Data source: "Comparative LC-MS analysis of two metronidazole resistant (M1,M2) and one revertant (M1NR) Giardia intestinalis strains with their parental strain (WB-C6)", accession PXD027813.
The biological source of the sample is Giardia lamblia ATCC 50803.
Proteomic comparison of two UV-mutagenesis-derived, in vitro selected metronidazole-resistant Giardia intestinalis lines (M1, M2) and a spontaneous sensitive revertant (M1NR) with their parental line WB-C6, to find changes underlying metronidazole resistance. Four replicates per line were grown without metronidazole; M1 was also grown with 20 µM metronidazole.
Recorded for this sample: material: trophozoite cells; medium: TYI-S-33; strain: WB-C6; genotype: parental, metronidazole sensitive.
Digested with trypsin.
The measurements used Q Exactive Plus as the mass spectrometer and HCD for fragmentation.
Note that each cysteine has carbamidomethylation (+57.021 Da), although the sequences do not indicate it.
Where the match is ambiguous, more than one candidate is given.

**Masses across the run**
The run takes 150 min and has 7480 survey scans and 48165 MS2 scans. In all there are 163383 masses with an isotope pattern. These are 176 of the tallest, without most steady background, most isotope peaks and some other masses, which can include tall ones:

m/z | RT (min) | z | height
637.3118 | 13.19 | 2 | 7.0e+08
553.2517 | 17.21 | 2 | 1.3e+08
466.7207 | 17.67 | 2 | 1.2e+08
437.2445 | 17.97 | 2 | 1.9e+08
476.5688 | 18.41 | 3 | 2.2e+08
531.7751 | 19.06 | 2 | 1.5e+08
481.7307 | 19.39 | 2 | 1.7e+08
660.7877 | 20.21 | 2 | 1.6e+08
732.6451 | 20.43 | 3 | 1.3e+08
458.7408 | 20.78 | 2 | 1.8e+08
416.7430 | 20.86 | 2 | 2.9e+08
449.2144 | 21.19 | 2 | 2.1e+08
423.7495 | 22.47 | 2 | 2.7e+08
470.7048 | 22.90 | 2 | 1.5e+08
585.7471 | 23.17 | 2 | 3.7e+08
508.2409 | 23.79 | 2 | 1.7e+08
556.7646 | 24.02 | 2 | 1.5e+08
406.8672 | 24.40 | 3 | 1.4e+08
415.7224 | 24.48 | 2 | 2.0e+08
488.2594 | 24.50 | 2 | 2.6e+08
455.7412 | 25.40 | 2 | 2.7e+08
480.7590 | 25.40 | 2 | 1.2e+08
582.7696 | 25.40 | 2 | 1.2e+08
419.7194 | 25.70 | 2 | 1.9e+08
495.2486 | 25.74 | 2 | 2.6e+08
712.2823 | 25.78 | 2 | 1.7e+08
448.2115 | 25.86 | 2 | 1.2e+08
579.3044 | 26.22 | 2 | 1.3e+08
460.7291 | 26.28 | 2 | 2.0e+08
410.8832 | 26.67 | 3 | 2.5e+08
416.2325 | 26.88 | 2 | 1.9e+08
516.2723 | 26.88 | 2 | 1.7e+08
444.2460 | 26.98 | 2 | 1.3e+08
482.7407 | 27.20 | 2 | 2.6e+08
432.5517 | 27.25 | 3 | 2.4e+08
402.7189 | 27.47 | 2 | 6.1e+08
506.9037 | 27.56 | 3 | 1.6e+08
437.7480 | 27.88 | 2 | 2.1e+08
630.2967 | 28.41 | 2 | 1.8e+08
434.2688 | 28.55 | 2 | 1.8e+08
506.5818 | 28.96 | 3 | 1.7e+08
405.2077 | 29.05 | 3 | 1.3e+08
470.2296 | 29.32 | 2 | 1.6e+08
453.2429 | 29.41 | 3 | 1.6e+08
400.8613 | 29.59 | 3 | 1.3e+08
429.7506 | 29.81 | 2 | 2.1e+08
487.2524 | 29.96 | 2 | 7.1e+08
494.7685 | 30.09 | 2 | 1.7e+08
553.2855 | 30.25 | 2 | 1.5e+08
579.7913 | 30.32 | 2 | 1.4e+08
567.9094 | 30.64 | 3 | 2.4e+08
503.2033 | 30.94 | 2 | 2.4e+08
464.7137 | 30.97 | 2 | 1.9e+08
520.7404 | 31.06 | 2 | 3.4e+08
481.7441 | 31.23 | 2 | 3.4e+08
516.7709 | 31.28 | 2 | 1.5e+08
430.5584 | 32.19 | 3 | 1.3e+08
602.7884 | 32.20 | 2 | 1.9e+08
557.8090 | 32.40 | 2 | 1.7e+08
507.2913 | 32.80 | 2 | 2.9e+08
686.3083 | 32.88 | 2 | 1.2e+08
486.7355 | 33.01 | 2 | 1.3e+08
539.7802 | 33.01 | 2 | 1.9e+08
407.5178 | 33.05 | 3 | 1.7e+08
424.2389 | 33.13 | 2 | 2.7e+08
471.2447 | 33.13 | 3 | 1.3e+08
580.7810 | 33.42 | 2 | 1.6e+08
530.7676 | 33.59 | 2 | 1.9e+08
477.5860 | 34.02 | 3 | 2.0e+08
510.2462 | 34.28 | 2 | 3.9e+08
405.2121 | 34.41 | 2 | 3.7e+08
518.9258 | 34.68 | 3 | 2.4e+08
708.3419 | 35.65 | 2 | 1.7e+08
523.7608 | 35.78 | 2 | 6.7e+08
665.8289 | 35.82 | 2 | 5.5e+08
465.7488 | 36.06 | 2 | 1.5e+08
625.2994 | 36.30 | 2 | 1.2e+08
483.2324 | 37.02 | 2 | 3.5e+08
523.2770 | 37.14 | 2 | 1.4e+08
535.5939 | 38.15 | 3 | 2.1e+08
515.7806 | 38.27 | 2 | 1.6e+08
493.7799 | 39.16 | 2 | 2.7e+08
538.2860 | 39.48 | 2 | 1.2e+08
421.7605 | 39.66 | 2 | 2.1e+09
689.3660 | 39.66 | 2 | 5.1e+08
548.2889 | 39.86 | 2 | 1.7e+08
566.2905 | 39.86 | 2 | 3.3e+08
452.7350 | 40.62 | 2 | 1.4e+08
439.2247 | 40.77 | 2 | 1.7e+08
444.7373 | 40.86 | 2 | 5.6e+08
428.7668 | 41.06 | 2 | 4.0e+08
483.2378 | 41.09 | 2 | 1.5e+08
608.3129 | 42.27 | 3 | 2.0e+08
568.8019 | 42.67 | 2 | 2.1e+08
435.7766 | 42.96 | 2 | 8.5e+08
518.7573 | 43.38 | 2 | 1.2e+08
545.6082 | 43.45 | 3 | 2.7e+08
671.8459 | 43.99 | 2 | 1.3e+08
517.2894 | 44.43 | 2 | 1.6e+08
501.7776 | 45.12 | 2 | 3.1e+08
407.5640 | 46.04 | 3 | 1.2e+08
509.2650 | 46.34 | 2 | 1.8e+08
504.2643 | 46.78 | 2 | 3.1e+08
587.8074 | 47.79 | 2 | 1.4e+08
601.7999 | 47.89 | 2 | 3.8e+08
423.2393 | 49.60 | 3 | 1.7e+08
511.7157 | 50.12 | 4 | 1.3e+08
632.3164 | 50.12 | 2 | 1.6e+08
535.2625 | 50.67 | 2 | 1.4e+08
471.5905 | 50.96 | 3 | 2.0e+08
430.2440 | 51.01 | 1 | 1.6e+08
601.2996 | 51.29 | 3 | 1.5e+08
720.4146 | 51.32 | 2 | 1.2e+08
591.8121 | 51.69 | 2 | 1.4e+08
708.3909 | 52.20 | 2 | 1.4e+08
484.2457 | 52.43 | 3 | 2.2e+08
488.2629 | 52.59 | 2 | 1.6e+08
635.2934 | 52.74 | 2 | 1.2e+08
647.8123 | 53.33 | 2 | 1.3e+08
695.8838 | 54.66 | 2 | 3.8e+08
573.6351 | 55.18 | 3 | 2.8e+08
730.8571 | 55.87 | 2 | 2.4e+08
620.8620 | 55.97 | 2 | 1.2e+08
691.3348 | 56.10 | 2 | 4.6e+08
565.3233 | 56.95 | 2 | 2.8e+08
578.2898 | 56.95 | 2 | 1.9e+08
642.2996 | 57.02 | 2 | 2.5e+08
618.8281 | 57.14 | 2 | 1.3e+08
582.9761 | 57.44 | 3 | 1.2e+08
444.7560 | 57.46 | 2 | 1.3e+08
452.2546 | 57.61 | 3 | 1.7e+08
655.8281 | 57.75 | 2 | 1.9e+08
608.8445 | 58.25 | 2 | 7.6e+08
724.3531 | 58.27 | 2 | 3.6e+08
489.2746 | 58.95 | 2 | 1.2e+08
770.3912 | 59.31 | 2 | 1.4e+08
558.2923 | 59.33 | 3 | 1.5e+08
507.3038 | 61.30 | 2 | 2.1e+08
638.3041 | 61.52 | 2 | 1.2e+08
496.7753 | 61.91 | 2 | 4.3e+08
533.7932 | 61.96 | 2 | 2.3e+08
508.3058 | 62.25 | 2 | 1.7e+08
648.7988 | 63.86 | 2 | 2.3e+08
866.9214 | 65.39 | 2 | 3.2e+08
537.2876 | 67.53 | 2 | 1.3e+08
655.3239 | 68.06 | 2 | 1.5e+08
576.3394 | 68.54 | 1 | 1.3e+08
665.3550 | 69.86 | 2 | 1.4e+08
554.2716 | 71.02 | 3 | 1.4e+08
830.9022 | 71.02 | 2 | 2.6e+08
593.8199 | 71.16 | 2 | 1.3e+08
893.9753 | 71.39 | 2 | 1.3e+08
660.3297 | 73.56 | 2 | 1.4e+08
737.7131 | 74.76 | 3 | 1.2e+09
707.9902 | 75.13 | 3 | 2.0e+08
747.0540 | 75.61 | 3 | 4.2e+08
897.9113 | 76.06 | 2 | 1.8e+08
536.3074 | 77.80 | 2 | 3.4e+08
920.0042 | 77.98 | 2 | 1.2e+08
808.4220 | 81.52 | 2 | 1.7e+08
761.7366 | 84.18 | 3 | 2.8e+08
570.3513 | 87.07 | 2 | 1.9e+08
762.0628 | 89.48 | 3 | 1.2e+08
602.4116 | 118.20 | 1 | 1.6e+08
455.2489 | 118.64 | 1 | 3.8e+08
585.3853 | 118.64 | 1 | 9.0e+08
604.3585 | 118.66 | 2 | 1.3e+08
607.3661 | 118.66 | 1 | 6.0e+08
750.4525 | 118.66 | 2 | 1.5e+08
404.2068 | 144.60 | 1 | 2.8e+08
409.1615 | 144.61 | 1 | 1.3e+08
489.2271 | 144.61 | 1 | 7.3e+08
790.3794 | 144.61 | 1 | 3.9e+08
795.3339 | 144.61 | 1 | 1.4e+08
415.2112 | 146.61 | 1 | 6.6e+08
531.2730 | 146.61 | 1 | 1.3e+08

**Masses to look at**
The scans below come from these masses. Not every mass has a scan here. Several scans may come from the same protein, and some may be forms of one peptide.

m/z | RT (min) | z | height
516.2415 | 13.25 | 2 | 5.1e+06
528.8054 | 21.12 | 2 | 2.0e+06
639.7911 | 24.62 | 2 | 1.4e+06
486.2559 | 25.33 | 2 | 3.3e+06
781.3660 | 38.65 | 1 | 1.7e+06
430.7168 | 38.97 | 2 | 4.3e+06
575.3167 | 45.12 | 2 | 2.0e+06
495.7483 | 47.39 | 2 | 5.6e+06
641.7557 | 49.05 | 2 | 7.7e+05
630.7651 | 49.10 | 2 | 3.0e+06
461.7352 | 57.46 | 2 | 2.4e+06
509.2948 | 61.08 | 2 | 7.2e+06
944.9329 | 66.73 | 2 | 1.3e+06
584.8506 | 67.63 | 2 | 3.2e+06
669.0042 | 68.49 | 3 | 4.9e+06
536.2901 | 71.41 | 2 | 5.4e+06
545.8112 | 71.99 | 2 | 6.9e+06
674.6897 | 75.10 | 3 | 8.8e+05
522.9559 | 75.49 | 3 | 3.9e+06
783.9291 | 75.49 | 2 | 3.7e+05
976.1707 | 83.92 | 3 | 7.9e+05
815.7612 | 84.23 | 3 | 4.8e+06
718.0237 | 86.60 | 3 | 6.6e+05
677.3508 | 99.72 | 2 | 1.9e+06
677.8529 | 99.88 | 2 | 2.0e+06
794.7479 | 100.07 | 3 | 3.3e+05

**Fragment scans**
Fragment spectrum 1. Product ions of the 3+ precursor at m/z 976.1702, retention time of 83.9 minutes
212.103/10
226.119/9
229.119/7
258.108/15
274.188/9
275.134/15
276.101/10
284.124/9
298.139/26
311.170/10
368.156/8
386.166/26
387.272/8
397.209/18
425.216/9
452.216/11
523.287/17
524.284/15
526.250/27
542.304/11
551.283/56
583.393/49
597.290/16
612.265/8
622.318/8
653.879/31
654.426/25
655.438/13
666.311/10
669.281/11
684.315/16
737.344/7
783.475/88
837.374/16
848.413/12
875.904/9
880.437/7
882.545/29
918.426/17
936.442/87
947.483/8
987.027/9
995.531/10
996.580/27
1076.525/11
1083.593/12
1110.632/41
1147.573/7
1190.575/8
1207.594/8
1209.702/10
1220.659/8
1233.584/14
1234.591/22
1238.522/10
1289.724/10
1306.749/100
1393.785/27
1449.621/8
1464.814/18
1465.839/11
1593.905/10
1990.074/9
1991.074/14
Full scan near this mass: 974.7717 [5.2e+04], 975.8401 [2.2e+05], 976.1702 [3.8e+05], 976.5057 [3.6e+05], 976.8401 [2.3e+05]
Labelled peaks: 1306.749 (y12), 783.475 (y7), 936.442 (b10), 551.283 (int. PEGPAV), 583.393 (y5), 1110.632 (y10), 653.879 (y12 2+), 882.545 (y8), 526.250 (int. PAEVE), 996.580 (y9), 1393.785 (y13), 386.166 (b4), 298.139 (int. PAE), 654.426 (y6), 1234.591 (b13 isotope), 397.209 (int. VPAE), 1464.814 (y14), 918.426 (b10-H2O), 597.290 (int. PAEVEA), 837.374 (b9), 524.284 (int. PVNNV), 258.108 (b3), 1991.074 (y19 isotope), 1233.584 (b13), 669.281 (b7), 452.216 (int. PEGPA), 1209.702 (y11), 311.170 (int. PVN), 995.531 (y19 2+), 1289.724 (y12-NH3), 1990.074 (y19), 226.119 (int. QP), 284.124 (int. PEG), 274.188 (y2), 425.216 (int. PVNN), 987.027 (y19-NH3 2+), 612.265 (b6), 387.272 (y3), 368.156 (b4-H2O), 229.119 (int. EV)
Best match: ADAQPEGPAVPAEVEASPVNNVEAPVLVR picked at isotope +1
Assignment confidence: 99%

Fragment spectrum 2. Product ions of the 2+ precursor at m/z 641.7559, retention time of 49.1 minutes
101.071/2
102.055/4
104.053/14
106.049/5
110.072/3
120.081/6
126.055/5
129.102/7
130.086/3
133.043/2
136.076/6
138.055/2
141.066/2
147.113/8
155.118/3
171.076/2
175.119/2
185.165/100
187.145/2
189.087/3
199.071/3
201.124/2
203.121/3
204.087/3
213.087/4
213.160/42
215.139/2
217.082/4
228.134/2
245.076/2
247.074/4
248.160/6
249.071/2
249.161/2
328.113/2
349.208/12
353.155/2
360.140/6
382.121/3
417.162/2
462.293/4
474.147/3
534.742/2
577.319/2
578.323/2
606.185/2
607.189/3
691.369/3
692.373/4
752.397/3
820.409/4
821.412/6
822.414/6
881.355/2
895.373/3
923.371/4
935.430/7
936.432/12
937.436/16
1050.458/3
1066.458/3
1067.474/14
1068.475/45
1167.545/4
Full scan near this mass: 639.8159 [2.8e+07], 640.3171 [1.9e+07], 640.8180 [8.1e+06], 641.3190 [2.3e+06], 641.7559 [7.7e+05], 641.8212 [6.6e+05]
Labelled peaks: no ion series assigned
Best match: no peptide assigned

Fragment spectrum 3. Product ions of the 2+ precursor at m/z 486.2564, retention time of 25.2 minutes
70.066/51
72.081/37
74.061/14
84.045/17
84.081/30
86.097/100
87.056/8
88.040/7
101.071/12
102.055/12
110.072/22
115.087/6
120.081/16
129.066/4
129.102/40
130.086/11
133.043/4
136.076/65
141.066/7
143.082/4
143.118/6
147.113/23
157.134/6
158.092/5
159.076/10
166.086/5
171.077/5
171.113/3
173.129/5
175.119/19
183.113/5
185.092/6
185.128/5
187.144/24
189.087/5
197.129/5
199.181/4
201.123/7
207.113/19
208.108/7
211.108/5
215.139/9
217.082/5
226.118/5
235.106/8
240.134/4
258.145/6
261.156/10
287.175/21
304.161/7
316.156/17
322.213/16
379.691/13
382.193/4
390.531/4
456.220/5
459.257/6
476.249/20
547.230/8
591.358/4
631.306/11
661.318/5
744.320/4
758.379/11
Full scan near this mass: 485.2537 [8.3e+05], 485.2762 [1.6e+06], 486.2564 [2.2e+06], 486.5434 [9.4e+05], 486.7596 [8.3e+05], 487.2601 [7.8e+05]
Labelled peaks: 86.097 (imm L/I), 70.066 (imm P), 476.249 (prec-H2O 2+), 175.119 (y1), 84.045 (imm E-H2O), 316.156 (y5 2+), 74.061 (imm T), 102.055 (imm E), 101.071 (a1), 631.306 (y5), 208.108 (b2-H2O), 304.161 (y2), 226.118 (b2), 158.092 (y1-NH3)
Best match: QPLPTEER picked at isotope +2
Assignment confidence: 50%

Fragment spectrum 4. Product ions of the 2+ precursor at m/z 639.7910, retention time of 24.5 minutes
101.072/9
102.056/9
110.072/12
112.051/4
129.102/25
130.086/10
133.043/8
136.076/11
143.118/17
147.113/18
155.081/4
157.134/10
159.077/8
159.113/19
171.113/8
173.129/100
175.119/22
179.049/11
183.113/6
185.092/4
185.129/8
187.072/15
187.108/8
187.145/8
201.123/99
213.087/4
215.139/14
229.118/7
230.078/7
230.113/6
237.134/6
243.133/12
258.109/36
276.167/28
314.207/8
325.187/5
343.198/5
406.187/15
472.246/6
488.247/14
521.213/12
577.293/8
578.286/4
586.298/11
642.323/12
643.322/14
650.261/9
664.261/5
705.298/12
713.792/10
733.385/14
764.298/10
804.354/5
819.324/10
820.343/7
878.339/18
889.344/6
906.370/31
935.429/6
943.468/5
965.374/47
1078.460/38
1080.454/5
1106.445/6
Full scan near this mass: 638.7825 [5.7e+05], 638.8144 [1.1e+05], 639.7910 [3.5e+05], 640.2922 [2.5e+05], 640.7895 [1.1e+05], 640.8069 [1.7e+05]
Labelled peaks: 173.129 (a2), 201.123 (b2), 965.374 (y8), 1078.460 (y9), 175.119 (y1), 878.339 (y7), 406.187 (y3), 187.072 (int. DA), 521.213 (y4), 764.298 (y6), 650.261 (y5), 102.056 (imm E), 133.043 (imm C(cam)), 159.077 (int. DA-CO), 314.207 (b3), 183.113 (b2-H2O)
Best match: TVLSNNEDACR
Assignment confidence: 99%

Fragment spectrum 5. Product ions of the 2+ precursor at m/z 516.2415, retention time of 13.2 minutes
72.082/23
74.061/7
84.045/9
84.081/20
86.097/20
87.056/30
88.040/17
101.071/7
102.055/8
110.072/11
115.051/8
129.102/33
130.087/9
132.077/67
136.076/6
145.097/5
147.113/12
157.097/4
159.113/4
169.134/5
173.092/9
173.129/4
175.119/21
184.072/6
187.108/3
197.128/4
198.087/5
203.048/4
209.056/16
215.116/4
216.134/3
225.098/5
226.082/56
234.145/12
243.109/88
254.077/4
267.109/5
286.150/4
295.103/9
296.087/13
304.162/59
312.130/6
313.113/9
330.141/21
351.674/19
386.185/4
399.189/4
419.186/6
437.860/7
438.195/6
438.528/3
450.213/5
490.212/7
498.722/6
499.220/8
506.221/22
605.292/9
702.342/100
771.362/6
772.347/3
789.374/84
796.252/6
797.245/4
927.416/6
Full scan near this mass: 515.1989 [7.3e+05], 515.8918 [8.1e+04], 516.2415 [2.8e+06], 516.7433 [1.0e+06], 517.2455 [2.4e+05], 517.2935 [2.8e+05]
Labelled peaks: 702.342 (y6), 243.109 (b2), 789.374 (y7), 304.162 (y2), 226.082 (b2-NH3), 87.056 (a1), 72.082 (imm V), 506.221 (y4), 175.119 (y1), 330.141 (b3), 351.674 (y6 2+), 88.040 (imm D), 605.292 (y5), 313.113 (b3-NH3), 84.045 (imm E-H2O), 102.055 (imm E), 101.071 (imm Q), 771.362 (y7-H2O), 419.186 (y3), 312.130 (b3-H2O), 450.213 (y8-H2O 2+), 225.098 (b2-H2O), 169.134 (int. PV-CO), 286.150 (y2-H2O), 386.185 (y7-H2O 2+), 159.113 (int. VS-CO), 399.189 (int. PVSD), 197.128 (int. PV), 215.116 (a2), 772.347 (y7-NH3), 187.108 (int. VS)
Best match: NQSPVSDER
Assignment confidence: 99%

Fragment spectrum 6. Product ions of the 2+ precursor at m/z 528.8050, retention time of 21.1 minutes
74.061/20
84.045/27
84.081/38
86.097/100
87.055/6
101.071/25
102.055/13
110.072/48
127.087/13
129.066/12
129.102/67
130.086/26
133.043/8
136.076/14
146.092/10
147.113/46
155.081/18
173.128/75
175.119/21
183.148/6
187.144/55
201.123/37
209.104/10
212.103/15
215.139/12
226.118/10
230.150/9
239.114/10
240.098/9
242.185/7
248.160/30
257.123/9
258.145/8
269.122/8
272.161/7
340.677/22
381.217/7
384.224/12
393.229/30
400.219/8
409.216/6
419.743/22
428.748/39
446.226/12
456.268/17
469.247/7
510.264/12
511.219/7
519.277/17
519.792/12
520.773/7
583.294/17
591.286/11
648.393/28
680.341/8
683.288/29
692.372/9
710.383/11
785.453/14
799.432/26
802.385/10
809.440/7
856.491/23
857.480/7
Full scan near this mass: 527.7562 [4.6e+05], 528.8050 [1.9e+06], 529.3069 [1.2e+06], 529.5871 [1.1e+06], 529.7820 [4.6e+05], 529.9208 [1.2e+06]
Labelled peaks: 86.097 (imm L/I), 173.128 (a2), 129.102 (y1-H2O), 110.072 (imm H), 147.113 (y1), 428.748 (y8 2+), 84.081 (imm K-NH3), 201.123 (b2), 393.229 (y7 2+), 248.160 (y2), 648.393 (y6), 130.086 (y1-NH3), 856.491 (y8), 419.743 (y8-H2O 2+), 74.061 (imm T), 785.453 (y7), 384.224 (y7-H2O 2+), 510.264 (b5), 710.383 (b7), 209.104 (int. AH), 239.114 (int. HT), 692.372 (b7-H2O), 230.150 (y2-H2O), 272.161 (b3), 409.216 (b4)
Best match: SIAHTSLVTK
Assignment confidence: 99%

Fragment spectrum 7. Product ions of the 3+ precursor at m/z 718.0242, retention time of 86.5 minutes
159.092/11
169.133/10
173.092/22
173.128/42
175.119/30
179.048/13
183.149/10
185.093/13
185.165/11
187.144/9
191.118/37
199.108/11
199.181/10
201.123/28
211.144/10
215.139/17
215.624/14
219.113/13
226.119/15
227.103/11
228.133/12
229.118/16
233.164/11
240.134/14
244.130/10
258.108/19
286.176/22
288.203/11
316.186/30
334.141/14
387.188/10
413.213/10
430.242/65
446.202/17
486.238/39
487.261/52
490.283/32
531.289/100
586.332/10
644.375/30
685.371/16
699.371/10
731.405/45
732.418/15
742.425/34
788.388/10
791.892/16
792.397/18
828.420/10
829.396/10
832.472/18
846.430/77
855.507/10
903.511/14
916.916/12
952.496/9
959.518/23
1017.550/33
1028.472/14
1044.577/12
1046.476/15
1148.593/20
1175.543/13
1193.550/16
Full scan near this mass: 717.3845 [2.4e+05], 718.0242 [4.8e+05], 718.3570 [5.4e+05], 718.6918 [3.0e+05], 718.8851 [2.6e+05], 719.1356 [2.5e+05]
Labelled peaks: 531.289 (y5), 846.430 (y8), 430.242 (y4), 731.405 (y7), 175.119 (y1), 644.375 (y6), 959.518 (y9), 1193.550 (b10), 1046.476 (b9), 215.624 (y4 2+), 334.141 (int. DAF), 240.134 (b2-H2O), 1028.472 (b9-H2O), 185.093 (b3-H2O 2+), 1175.543 (b10-H2O), 828.420 (y8-H2O), 387.188 (b3), 413.213 (y4-NH3)
Best match: EKEPQFTDAFLDSITPTGR
Assignment confidence: 99%

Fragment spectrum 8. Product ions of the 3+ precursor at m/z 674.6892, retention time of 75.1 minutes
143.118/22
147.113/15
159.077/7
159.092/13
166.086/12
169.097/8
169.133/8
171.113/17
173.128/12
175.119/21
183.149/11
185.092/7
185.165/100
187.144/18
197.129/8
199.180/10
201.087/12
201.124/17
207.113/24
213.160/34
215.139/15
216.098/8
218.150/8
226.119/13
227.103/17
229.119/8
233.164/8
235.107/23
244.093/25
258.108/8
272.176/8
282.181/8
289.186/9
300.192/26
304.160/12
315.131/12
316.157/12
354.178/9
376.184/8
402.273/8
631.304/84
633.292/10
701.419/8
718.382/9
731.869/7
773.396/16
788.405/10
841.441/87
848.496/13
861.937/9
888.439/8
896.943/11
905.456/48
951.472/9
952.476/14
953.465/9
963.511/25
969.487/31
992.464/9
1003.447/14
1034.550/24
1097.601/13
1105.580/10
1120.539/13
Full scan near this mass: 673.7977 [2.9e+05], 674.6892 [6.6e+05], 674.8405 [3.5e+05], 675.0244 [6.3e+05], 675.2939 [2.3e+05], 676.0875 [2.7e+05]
Labelled peaks: 185.165 (a2), 841.441 (y7), 631.304 (y5), 905.456 (y15 2+), 213.160 (b2), 300.192 (b3), 207.113 (int. SF-CO), 235.107 (int. SF), 175.119 (y1), 201.124 (int. IS), 952.476 (y8-NH3), 226.119 (int. QP), 1097.601 (y9), 173.128 (int. IS-CO), 304.160 (y2), 316.157 (y5 2+), 896.943 (y15-NH3 2+), 788.405 (y13 2+), 861.937 (y14 2+), 229.119 (int. LD), 282.181 (b3-H2O), 376.184 (int. FLD), 731.869 (y12 2+)
Best match: VISFLDSYKQPLPTEER
Assignment confidence: 99%

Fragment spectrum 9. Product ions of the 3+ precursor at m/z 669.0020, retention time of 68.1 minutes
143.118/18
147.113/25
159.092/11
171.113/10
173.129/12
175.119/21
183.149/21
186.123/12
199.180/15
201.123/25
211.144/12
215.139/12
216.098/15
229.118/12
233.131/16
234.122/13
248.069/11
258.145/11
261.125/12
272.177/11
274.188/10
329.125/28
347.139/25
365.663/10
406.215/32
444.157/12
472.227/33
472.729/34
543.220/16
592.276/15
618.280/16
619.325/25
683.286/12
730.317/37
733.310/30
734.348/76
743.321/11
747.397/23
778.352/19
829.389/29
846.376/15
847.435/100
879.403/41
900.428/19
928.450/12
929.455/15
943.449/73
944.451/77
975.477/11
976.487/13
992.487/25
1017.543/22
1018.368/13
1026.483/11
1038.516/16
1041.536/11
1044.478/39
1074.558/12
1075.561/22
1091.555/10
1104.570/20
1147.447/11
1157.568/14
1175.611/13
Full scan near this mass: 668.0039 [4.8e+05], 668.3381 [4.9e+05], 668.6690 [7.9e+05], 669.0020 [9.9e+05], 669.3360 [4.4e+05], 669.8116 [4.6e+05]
Labelled peaks: 847.435 (y7), 734.348 (y6), 943.449 (y18-NH3 2+), 1044.478 (b11), 730.317 (b7), 406.215 (y3), 829.389 (b8), 147.113 (y1), 201.123 (int. LD-CO), 619.325 (y5), 1017.543 (y9), 1104.570 (y10), 900.428 (b9), 143.118 (int. AV-CO), 543.220 (int. PCDAV), 929.455 (b18 2+), 216.098 (int. ASG), 1157.568 (b12), 1175.611 (y11), 229.118 (int. LD), 186.123 (int. GK), 444.157 (int. PCDA), 1026.483 (b11-H2O), 258.145 (int. VAS), 365.663 (b7 2+), 171.113 (int. AV)
Best match: TGKPCDAVASGILDNVCVK picked at isotope +1
Assignment confidence: 99%

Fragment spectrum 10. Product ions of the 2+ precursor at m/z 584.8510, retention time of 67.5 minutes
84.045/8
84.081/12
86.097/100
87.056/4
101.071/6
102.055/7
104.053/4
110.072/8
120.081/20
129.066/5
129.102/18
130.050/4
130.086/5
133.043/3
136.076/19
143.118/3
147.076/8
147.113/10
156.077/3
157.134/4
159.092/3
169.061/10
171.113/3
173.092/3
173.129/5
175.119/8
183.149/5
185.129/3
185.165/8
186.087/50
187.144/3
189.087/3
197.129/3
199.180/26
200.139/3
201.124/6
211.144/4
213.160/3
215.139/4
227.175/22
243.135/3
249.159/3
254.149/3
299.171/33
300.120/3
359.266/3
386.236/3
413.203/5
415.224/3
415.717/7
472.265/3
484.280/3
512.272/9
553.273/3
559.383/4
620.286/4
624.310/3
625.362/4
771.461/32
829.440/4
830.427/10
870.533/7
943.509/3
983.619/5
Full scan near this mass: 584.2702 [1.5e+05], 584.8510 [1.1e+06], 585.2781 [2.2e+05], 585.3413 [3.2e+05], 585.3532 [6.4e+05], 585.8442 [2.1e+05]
Labelled peaks: 86.097 (imm L/I), 186.087 (b2), 299.171 (b3), 771.461 (y7), 129.102 (y1-H2O), 84.081 (imm K-NH3), 169.061 (b2-NH3), 147.113 (y1), 512.272 (int. PDSIV), 84.045 (imm Q-NH3), 185.165 (int. LV-CO), 870.533 (y8), 101.071 (imm Q), 201.124 (int. SI), 130.086 (y1-NH3), 173.129 (int. SI-CO), 983.619 (y9), 413.203 (int. PDSI), 559.383 (y5), 386.236 (y7 2+), 213.160 (int. LV), 359.266 (y3), 300.120 (int. PDS), 197.129 (int. VP)
Best match: GQLVPDSIVIK
Assignment confidence: 99%

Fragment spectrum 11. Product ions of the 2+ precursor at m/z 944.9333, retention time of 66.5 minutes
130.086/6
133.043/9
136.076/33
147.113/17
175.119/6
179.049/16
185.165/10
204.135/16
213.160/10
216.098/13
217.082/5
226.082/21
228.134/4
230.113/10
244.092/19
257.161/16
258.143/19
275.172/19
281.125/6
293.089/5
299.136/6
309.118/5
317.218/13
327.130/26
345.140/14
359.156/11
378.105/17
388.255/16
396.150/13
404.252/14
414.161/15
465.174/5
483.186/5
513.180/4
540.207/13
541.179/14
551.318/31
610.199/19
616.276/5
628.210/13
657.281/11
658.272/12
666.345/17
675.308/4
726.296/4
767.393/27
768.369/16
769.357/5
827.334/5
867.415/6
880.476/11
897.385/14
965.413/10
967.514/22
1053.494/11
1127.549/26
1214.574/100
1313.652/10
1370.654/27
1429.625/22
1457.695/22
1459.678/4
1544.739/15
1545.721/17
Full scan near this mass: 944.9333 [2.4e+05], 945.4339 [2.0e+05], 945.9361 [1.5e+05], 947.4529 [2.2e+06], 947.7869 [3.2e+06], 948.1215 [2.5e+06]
Labelled peaks: 1214.574 (y10), 136.076 (imm Y), 551.318 (y4), 1370.654 (y12), 767.393 (y6), 327.130 (b3-H2O), 1127.549 (y9), 1457.695 (y13), 967.514 (y8), 226.082 (b2-H2O), 244.092 (b2), 275.172 (y2), 258.143 (y2-NH3), 666.345 (y5), 147.113 (y1), 388.255 (y3), 257.161 (y2-H2O), 1544.739 (y14), 414.161 (b4-H2O), 345.140 (b3), 216.098 (a2), 658.272 (b7-NH3), 657.281 (b7-H2O), 880.476 (y7), 1313.652 (y11), 133.043 (imm C(cam)), 130.086 (y1-NH3), 217.082 (int. TD)
Best match: ENTSSGVSCSLTDYIQK
Assignment confidence: 99%

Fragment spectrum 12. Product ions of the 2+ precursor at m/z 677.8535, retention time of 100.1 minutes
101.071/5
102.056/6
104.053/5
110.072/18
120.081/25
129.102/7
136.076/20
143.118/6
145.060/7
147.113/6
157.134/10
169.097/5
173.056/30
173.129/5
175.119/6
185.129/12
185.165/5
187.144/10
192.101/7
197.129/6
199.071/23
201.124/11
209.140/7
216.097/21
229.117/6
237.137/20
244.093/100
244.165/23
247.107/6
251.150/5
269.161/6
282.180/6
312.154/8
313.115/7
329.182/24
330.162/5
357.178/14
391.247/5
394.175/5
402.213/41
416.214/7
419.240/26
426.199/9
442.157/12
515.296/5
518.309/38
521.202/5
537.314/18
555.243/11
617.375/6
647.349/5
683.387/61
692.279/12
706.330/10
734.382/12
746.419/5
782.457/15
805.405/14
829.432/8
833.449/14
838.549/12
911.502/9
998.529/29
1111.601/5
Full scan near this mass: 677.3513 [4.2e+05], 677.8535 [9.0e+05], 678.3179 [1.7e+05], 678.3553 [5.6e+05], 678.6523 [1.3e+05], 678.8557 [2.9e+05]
Labelled peaks: 120.081 (imm F), 244.165 (y2), 136.076 (imm Y), 829.432 (y7), 129.102 (y1-H2O), 247.107 (b2-H2O), 102.056 (imm E), 147.113 (y1), 394.175 (b3-H2O)
Best match: YTFIEDILDPK picked at isotope +1
Assignment confidence: 55%

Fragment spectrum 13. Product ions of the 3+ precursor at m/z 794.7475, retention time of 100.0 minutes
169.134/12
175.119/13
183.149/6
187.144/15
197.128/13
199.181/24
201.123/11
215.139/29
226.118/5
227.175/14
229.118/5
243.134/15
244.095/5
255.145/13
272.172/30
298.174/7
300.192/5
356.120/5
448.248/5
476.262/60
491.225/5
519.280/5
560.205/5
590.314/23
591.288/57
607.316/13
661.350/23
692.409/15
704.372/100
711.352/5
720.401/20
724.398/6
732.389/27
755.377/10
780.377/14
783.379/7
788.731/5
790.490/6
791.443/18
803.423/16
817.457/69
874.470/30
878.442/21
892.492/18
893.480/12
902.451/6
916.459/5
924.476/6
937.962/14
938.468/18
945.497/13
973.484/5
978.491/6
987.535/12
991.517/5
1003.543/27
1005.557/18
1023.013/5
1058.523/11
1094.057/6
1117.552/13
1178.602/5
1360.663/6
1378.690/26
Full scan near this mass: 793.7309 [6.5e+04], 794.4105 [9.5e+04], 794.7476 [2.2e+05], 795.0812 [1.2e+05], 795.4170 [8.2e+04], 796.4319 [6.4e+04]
Labelled peaks: 704.372 (y6), 817.457 (y7), 476.262 (y4), 591.288 (y5), 272.172 (y2), 874.470 (b8-H2O), 215.139 (int. TI), 1003.543 (y8), 1378.690 (b13), 199.181 (a2), 720.401 (b6), 892.492 (b8), 1005.557 (b9), 791.443 (b7), 243.134 (int. IE), 187.144 (int. TI-CO), 692.409 (a6), 227.175 (b2), 175.119 (y1), 607.316 (b5), 197.128 (int. TI-H2O), 255.145 (y2-NH3), 201.123 (int. LD-CO), 1360.663 (b13-H2O), 229.118 (int. LD), 973.484 (b18-NH3 2+), 788.731 (prec-NH3 3+), 244.095 (int. EN)
Best match: LIENHIATIGDSNWLLDGFPR picked at isotope +1
Assignment confidence: 99%

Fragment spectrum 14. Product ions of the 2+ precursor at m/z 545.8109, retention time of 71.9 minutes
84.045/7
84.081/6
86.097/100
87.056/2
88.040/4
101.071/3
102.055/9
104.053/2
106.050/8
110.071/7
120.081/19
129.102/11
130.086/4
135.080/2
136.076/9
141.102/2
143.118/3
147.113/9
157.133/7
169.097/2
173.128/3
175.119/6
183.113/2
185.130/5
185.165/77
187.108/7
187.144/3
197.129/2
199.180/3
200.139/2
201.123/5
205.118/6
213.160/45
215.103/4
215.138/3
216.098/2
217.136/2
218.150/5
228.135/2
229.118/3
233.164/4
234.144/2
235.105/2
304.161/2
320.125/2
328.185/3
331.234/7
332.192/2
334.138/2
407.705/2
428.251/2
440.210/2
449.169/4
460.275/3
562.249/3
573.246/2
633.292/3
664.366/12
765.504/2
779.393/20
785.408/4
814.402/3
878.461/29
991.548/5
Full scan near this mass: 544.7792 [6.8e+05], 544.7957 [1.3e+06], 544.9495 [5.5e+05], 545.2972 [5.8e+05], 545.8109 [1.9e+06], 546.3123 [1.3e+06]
Labelled peaks: 86.097 (imm L/I), 185.165 (a2), 213.160 (b2), 878.461 (y8), 779.393 (y7), 120.081 (imm F), 664.366 (y6), 129.102 (y1-H2O), 102.055 (imm E), 147.113 (y1), 331.234 (y3), 157.133 (int. LA-CO), 84.045 (imm E-H2O), 187.108 (int. VD-CO), 84.081 (imm K-NH3), 218.150 (y2), 185.130 (int. LA), 201.123 (y2-NH3), 991.548 (y9), 130.086 (y1-NH3), 449.169 (int. DGFE), 215.103 (int. VD), 88.040 (imm D), 460.275 (y4), 328.185 (int. LVD), 200.139 (y2-H2O), 320.125 (int. DGF), 334.138 (int. GFE)
Best match: VLVDGFELAK
Assignment confidence: 99%

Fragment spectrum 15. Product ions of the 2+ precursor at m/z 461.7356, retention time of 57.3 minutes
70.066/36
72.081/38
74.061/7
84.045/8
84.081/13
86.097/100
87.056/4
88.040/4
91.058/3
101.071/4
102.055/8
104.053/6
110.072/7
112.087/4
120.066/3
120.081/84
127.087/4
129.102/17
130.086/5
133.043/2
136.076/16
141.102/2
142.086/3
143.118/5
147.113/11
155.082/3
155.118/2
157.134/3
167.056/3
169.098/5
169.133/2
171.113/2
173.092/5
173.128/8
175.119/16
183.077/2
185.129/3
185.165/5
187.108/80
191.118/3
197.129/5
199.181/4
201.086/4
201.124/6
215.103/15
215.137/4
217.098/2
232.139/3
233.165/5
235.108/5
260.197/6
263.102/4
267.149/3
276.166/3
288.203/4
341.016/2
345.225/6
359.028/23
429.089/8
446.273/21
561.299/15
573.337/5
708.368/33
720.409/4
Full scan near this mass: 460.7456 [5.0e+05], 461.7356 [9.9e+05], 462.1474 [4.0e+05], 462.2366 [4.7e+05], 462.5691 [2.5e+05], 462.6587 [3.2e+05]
Labelled peaks: 86.097 (imm L/I), 120.081 (imm F), 187.108 (a2), 72.081 (imm V), 708.368 (y6), 446.273 (y4), 175.119 (y1), 561.299 (y5), 215.103 (b2), 235.108 (int. FD-CO), 88.040 (a1), 263.102 (int. FD), 288.203 (y2), 112.087 (imm R-NH3), 157.134 (int. AI-CO), 185.129 (int. AI)
Best match: DVFDSAIR
Assignment confidence: 98%

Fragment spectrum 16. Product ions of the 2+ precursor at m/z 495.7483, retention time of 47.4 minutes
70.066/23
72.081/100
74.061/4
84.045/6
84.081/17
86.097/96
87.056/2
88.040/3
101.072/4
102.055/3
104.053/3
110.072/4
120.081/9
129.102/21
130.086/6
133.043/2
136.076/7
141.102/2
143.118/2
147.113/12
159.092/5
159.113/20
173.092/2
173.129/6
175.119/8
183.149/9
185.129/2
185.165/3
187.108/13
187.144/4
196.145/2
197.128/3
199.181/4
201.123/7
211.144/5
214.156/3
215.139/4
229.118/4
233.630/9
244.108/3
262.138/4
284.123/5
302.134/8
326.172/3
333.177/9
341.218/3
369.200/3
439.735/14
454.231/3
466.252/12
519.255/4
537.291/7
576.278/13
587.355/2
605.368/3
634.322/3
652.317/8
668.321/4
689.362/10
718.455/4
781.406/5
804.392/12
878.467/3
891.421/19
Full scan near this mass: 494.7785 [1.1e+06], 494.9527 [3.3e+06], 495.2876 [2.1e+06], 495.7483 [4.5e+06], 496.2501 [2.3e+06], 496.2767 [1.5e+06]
Labelled peaks: 72.081 (imm V), 86.097 (imm L/I), 129.102 (y1-H2O), 159.113 (a2), 891.421 (y8), 84.081 (imm K-NH3), 576.278 (y5), 187.108 (b2), 804.392 (y7), 147.113 (y1), 689.362 (y6), 333.177 (y3), 302.134 (b3), 201.123 (int. DL-CO), 130.086 (y1-NH3), 284.123 (b3-H2O), 159.092 (imm W), 262.138 (y2), 519.255 (y4), 229.118 (int. DL), 88.040 (imm D), 244.108 (int. GW), 454.231 (b5-H2O)
Best match: VSDLGWADK
Assignment confidence: 99%
Likely interfering peptide: KYIVTIIDAPGHR (3+), giving 175.119 (y1), 369.200 (y3), 466.252 (y4), 537.291 (y5), 605.368 (b5), 652.317 (y6)

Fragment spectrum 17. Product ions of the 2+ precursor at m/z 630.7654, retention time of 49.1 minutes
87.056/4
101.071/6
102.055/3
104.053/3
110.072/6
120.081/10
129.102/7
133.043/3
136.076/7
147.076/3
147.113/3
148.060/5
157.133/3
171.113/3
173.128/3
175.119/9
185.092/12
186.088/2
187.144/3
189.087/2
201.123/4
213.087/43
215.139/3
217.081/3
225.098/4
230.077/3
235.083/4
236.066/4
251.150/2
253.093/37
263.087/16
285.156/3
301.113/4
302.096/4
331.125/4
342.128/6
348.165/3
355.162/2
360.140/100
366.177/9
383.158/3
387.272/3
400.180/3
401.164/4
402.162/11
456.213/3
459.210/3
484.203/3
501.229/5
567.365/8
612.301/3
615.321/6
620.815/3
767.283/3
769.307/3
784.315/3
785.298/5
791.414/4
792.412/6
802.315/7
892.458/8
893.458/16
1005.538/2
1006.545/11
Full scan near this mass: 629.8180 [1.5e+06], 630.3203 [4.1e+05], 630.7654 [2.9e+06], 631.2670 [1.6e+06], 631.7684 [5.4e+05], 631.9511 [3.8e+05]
Labelled peaks: 360.140 (y3), 263.087 (y2), 402.162 (b4), 802.315 (b8), 342.128 (y3-H2O), 148.060 (y1), 501.229 (b5), 785.298 (b8-NH3), 401.164 (int. AVDD), 301.113 (int. DNA), 331.125 (b3), 302.096 (int. DDA), 87.056 (imm N), 459.210 (y4), 484.203 (b5-NH3), 102.055 (imm E), 400.180 (int. DNAV), 285.156 (int. NAV), 217.081 (b2), 784.315 (b8-H2O), 189.087 (a2)
Best match: TDNAVDDAVPDE
Assignment confidence: 99%
Likely interfering peptide: DHLTGTMDVIR (2+), giving 175.119 (y1), 253.093 (b2), 366.177 (b3), 387.272 (y3), 892.458 (y8), 1005.538 (y9)

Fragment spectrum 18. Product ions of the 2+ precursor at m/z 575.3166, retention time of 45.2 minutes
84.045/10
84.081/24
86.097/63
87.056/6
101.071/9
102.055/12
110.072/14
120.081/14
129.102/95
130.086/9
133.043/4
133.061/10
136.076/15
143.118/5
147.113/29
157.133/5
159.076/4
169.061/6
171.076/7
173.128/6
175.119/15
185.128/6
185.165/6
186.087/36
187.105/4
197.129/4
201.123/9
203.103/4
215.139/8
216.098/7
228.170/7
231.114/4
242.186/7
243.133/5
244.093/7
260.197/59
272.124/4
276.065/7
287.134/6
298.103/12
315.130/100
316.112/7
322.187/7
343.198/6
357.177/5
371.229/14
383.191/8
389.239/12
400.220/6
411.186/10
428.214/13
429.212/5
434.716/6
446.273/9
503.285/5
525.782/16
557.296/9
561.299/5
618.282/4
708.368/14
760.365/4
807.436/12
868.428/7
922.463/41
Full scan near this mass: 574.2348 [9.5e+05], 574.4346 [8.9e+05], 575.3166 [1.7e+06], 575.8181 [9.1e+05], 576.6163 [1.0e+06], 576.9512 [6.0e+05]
Against scan 15, the neutral mass is about 227.16 Da heavier. The peaks in common include scan 15's y1, y4, y5 and y6.
Labelled peaks: 86.097 (imm L/I), 922.463 (y8), 84.081 (imm K-NH3), 525.782 (y9 2+), 175.119 (y1), 708.368 (y6), 120.081 (imm F), 807.436 (y7), 446.273 (y4), 228.170 (b2), 343.198 (b3), 561.299 (y5)
Best match: VKDVFDSAIR
Assignment confidence: 99%

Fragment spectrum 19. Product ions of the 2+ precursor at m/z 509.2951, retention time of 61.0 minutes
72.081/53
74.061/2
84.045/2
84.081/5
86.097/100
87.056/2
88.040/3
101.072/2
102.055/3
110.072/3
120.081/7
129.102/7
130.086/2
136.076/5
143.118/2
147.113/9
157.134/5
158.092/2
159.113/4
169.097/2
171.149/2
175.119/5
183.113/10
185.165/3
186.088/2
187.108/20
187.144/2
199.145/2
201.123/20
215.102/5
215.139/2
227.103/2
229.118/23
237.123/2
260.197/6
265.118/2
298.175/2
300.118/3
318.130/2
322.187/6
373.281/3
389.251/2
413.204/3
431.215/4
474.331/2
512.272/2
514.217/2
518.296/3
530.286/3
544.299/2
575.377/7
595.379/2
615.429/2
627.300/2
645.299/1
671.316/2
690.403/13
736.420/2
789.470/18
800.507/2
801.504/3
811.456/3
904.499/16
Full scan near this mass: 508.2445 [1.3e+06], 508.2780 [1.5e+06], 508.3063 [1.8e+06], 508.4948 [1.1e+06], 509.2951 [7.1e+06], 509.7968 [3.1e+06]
Labelled peaks: 86.097 (imm L/I), 72.081 (imm V), 229.118 (b2), 201.123 (a2), 187.108 (int. DV-CO), 789.470 (y7), 904.499 (y8), 690.403 (y6), 147.113 (y1), 129.102 (y1-H2O), 575.377 (y5), 260.197 (y2), 215.102 (int. DV), 84.081 (imm K-NH3), 431.215 (int. DTTL), 373.281 (y3), 300.118 (int. DTT-H2O), 88.040 (imm D), 474.331 (y4), 130.086 (y1-NH3), 318.130 (int. DTT), 627.300 (b6-H2O), 74.061 (imm T), 215.139 (int. TL), 187.144 (int. TL-CO)
Best match: LDVDTTLIK
Assignment confidence: 99%

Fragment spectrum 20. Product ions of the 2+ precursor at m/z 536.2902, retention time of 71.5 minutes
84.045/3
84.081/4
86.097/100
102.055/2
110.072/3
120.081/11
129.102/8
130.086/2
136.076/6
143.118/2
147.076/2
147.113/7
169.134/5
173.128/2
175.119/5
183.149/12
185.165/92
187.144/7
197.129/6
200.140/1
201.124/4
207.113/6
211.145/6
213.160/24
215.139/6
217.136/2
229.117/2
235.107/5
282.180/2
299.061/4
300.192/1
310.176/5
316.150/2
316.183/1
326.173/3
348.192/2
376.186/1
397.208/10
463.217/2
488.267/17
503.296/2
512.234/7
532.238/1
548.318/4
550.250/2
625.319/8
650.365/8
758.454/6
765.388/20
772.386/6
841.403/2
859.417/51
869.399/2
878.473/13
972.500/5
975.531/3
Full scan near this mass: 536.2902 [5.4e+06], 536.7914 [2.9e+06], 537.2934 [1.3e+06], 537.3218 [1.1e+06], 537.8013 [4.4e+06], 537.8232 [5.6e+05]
Labelled peaks: 86.097 (imm L/I), 185.165 (a2), 859.417 (y7), 213.160 (b2), 120.081 (imm F), 397.208 (y3), 625.319 (y5), 129.102 (y1-H2O), 512.234 (y4), 147.113 (y1), 136.076 (imm Y), 772.386 (y6), 207.113 (int. SF-CO), 235.107 (int. SF), 310.176 (y2), 972.500 (y8), 84.081 (imm K-NH3), 201.124 (int. IS), 130.086 (y1-NH3), 463.217 (int. SFLD), 841.403 (y7-H2O), 348.192 (int. ISF), 282.180 (b3-H2O), 316.150 (int. LDS), 173.128 (int. IS-CO), 229.117 (int. LD), 300.192 (b3), 376.186 (int. FLD)
Best match: VISFLDSYK
Assignment confidence: 99%

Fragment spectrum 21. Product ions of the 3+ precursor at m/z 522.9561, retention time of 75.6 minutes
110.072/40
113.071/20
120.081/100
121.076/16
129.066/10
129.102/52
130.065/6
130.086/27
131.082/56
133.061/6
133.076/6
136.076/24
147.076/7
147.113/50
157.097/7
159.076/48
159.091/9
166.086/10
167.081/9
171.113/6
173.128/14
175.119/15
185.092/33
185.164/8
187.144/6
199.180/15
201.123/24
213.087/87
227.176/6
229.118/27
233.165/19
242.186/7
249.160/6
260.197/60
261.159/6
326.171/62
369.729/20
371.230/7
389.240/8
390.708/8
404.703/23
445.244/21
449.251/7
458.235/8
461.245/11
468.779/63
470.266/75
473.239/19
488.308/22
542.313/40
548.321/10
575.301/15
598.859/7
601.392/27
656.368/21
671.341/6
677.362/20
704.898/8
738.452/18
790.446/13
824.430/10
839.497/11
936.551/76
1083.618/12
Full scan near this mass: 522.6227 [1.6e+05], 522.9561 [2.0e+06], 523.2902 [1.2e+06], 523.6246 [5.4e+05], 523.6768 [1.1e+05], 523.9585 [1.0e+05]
Labelled peaks: 120.081 (imm F), 213.087 (int. PD), 936.551 (y8), 470.266 (y12 3+), 468.779 (y8 2+), 326.171 (int. PDL), 260.197 (y2), 131.082 (a2), 129.102 (y1-H2O), 147.113 (y1), 159.076 (b2), 542.313 (y9 2+), 110.072 (imm H), 185.092 (int. SP), 229.118 (int. DL), 130.086 (y1-NH3), 601.392 (y5), 201.123 (int. DL-CO), 488.308 (y4), 656.368 (y11 2+), 677.362 (int. PTHIVE), 369.729 (y6 2+), 473.239 (int. PDLF), 233.165 (int. LF-CO), 738.452 (y6), 1083.618 (y9), 839.497 (y7), 548.321 (int. PTHIV), 167.081 (int. SP-H2O), 389.240 (y3), 704.898 (y12 2+), 449.251 (int. PTHI), 157.097 (int. SP-CO), 598.859 (y10 2+), 371.230 (y3-H2O), 242.186 (y2-H2O), 261.159 (int. LF), 671.341 (int. PDLFPT)
Best match: ASPDLFPTHIVELK
Assignment confidence: 99%

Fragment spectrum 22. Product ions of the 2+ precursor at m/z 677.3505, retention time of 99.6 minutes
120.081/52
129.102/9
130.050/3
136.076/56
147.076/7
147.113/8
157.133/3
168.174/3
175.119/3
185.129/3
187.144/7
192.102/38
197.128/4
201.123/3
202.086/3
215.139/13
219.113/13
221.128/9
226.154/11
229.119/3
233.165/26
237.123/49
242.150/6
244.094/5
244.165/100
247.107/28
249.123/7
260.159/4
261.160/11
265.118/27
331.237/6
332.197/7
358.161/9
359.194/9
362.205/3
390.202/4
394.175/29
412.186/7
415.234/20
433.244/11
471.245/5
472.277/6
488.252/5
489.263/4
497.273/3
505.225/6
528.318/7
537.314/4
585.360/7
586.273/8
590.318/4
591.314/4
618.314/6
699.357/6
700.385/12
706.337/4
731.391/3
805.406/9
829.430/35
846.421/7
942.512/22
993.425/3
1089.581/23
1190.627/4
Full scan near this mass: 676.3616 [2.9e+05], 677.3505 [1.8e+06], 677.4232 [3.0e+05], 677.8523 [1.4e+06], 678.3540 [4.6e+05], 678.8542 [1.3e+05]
Labelled peaks: 244.165 (y2), 136.076 (imm Y), 120.081 (imm F), 237.123 (a2), 829.430 (y7), 394.175 (b3-H2O), 247.107 (b2-H2O), 265.118 (b2), 233.165 (int. FI-CO), 1089.581 (y9), 942.512 (y8), 700.385 (y6), 261.160 (int. FI), 226.154 (y2-H2O), 221.128 (int. TF-CO), 129.102 (y1-H2O), 359.194 (y3), 358.161 (int. IED), 147.113 (y1), 249.123 (int. TF), 412.186 (b3), 585.360 (y5), 505.225 (int. FIED), 472.277 (y4), 471.245 (int. IEDI), 1190.627 (y10), 390.202 (int. FIE), 201.123 (int. DI-CO), 362.205 (int. TFI), 229.119 (int. DI)
Best match: YTFIEDILDPK
Assignment confidence: 99%

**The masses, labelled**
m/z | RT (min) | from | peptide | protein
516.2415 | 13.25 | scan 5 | NQSPVSDER | Rac/Rho-like protein (A8BPK1)
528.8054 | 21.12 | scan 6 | SIAHTSLVTK | TCP-1 chaperonin subunit zeta protein (A8BUP8)
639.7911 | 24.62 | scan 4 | TVLSNNEDACR | Uncharacterized protein (A8BJE9)
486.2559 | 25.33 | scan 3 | QPLPTEER picked at isotope +2 (uncertain) | TCP-1 chaperonin subunit zeta protein (A8BUP8), if the peptide is right
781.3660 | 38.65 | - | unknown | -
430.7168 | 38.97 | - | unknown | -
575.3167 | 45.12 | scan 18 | VKDVFDSAIR | Rac/Rho-like protein (A8BPK1)
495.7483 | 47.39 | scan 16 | VSDLGWADK | TCP-1 chaperonin subunit zeta protein (A8BUP8)
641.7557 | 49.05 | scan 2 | unknown | -
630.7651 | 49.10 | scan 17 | TDNAVDDAVPDE | TCP-1 chaperonin subunit zeta protein (A8BUP8)
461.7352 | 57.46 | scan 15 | DVFDSAIR | Rac/Rho-like protein (A8BPK1)
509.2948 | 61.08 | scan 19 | LDVDTTLIK | TCP-1 chaperonin subunit zeta protein (A8BUP8)
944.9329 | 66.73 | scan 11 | ENTSSGVSCSLTDYIQK | Adenylate kinase (A8BYT6)
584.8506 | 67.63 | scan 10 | GQLVPDSIVIK | Adenylate kinase (A8BYT6)
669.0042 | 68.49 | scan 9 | TGKPCDAVASGILDNVCVK picked at isotope +1 | TCP-1 chaperonin subunit zeta protein (A8BUP8)
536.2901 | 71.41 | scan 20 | VISFLDSYK | TCP-1 chaperonin subunit zeta protein (A8BUP8)
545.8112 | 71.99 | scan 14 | VLVDGFELAK | TCP-1 chaperonin subunit zeta protein (A8BUP8)
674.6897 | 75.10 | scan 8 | VISFLDSYKQPLPTEER | TCP-1 chaperonin subunit zeta protein (A8BUP8)
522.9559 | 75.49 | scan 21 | ASPDLFPTHIVELK | Adenylate kinase (A8BYT6)
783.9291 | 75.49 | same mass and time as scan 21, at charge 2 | ASPDLFPTHIVELK | Adenylate kinase (A8BYT6)
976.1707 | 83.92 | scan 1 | ADAQPEGPAVPAEVEASPVNNVEAPVLVR picked at isotope +1 | Uncharacterized protein (A8BJE9)
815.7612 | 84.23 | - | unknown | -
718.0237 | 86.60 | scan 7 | EKEPQFTDAFLDSITPTGR | Uncharacterized protein (A8BJE9)
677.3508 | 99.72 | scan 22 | YTFIEDILDPK | TCP-1 chaperonin subunit zeta protein (A8BUP8)
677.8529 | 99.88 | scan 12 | YTFIEDILDPK picked at isotope +1 (uncertain) | TCP-1 chaperonin subunit zeta protein (A8BUP8), if the peptide is right
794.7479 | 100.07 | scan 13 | LIENHIATIGDSNWLLDGFPR picked at isotope +1 | Adenylate kinase (A8BYT6)

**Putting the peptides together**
- Scans 1, 4 and 7: 3 peptides of Uncharacterized protein (GL50803_0013288, A8BJE9). These scans cover residues 103-121, 200-210 and 553-581 of its 708 residues.
- Scans 5, 15 and 18: 3 peptides of Rac/Rho-like protein (GL50803_008496, A8BPK1). These scans cover residues 146-154 and 178-187 of its 218 residues.
- Scans 6, 8, 9, 14, 16, 17, 19, 20 and 22: 9 peptides of TCP-1 chaperonin subunit zeta protein (GL50803_0010231, A8BUP8). These scans cover residues 118-127, 130-146, 154-163, 209-217, 359-367, 378-388, 501-519 and 548-559 of its 559 residues. Scans 3 and 12 may belong here too.
- Scans 10, 11, 13 and 21: 4 peptides of Adenylate kinase (GL50803_0028234, A8BYT6). These scans cover residues 12-28, 121-152 and 162-175 of its 285 residues.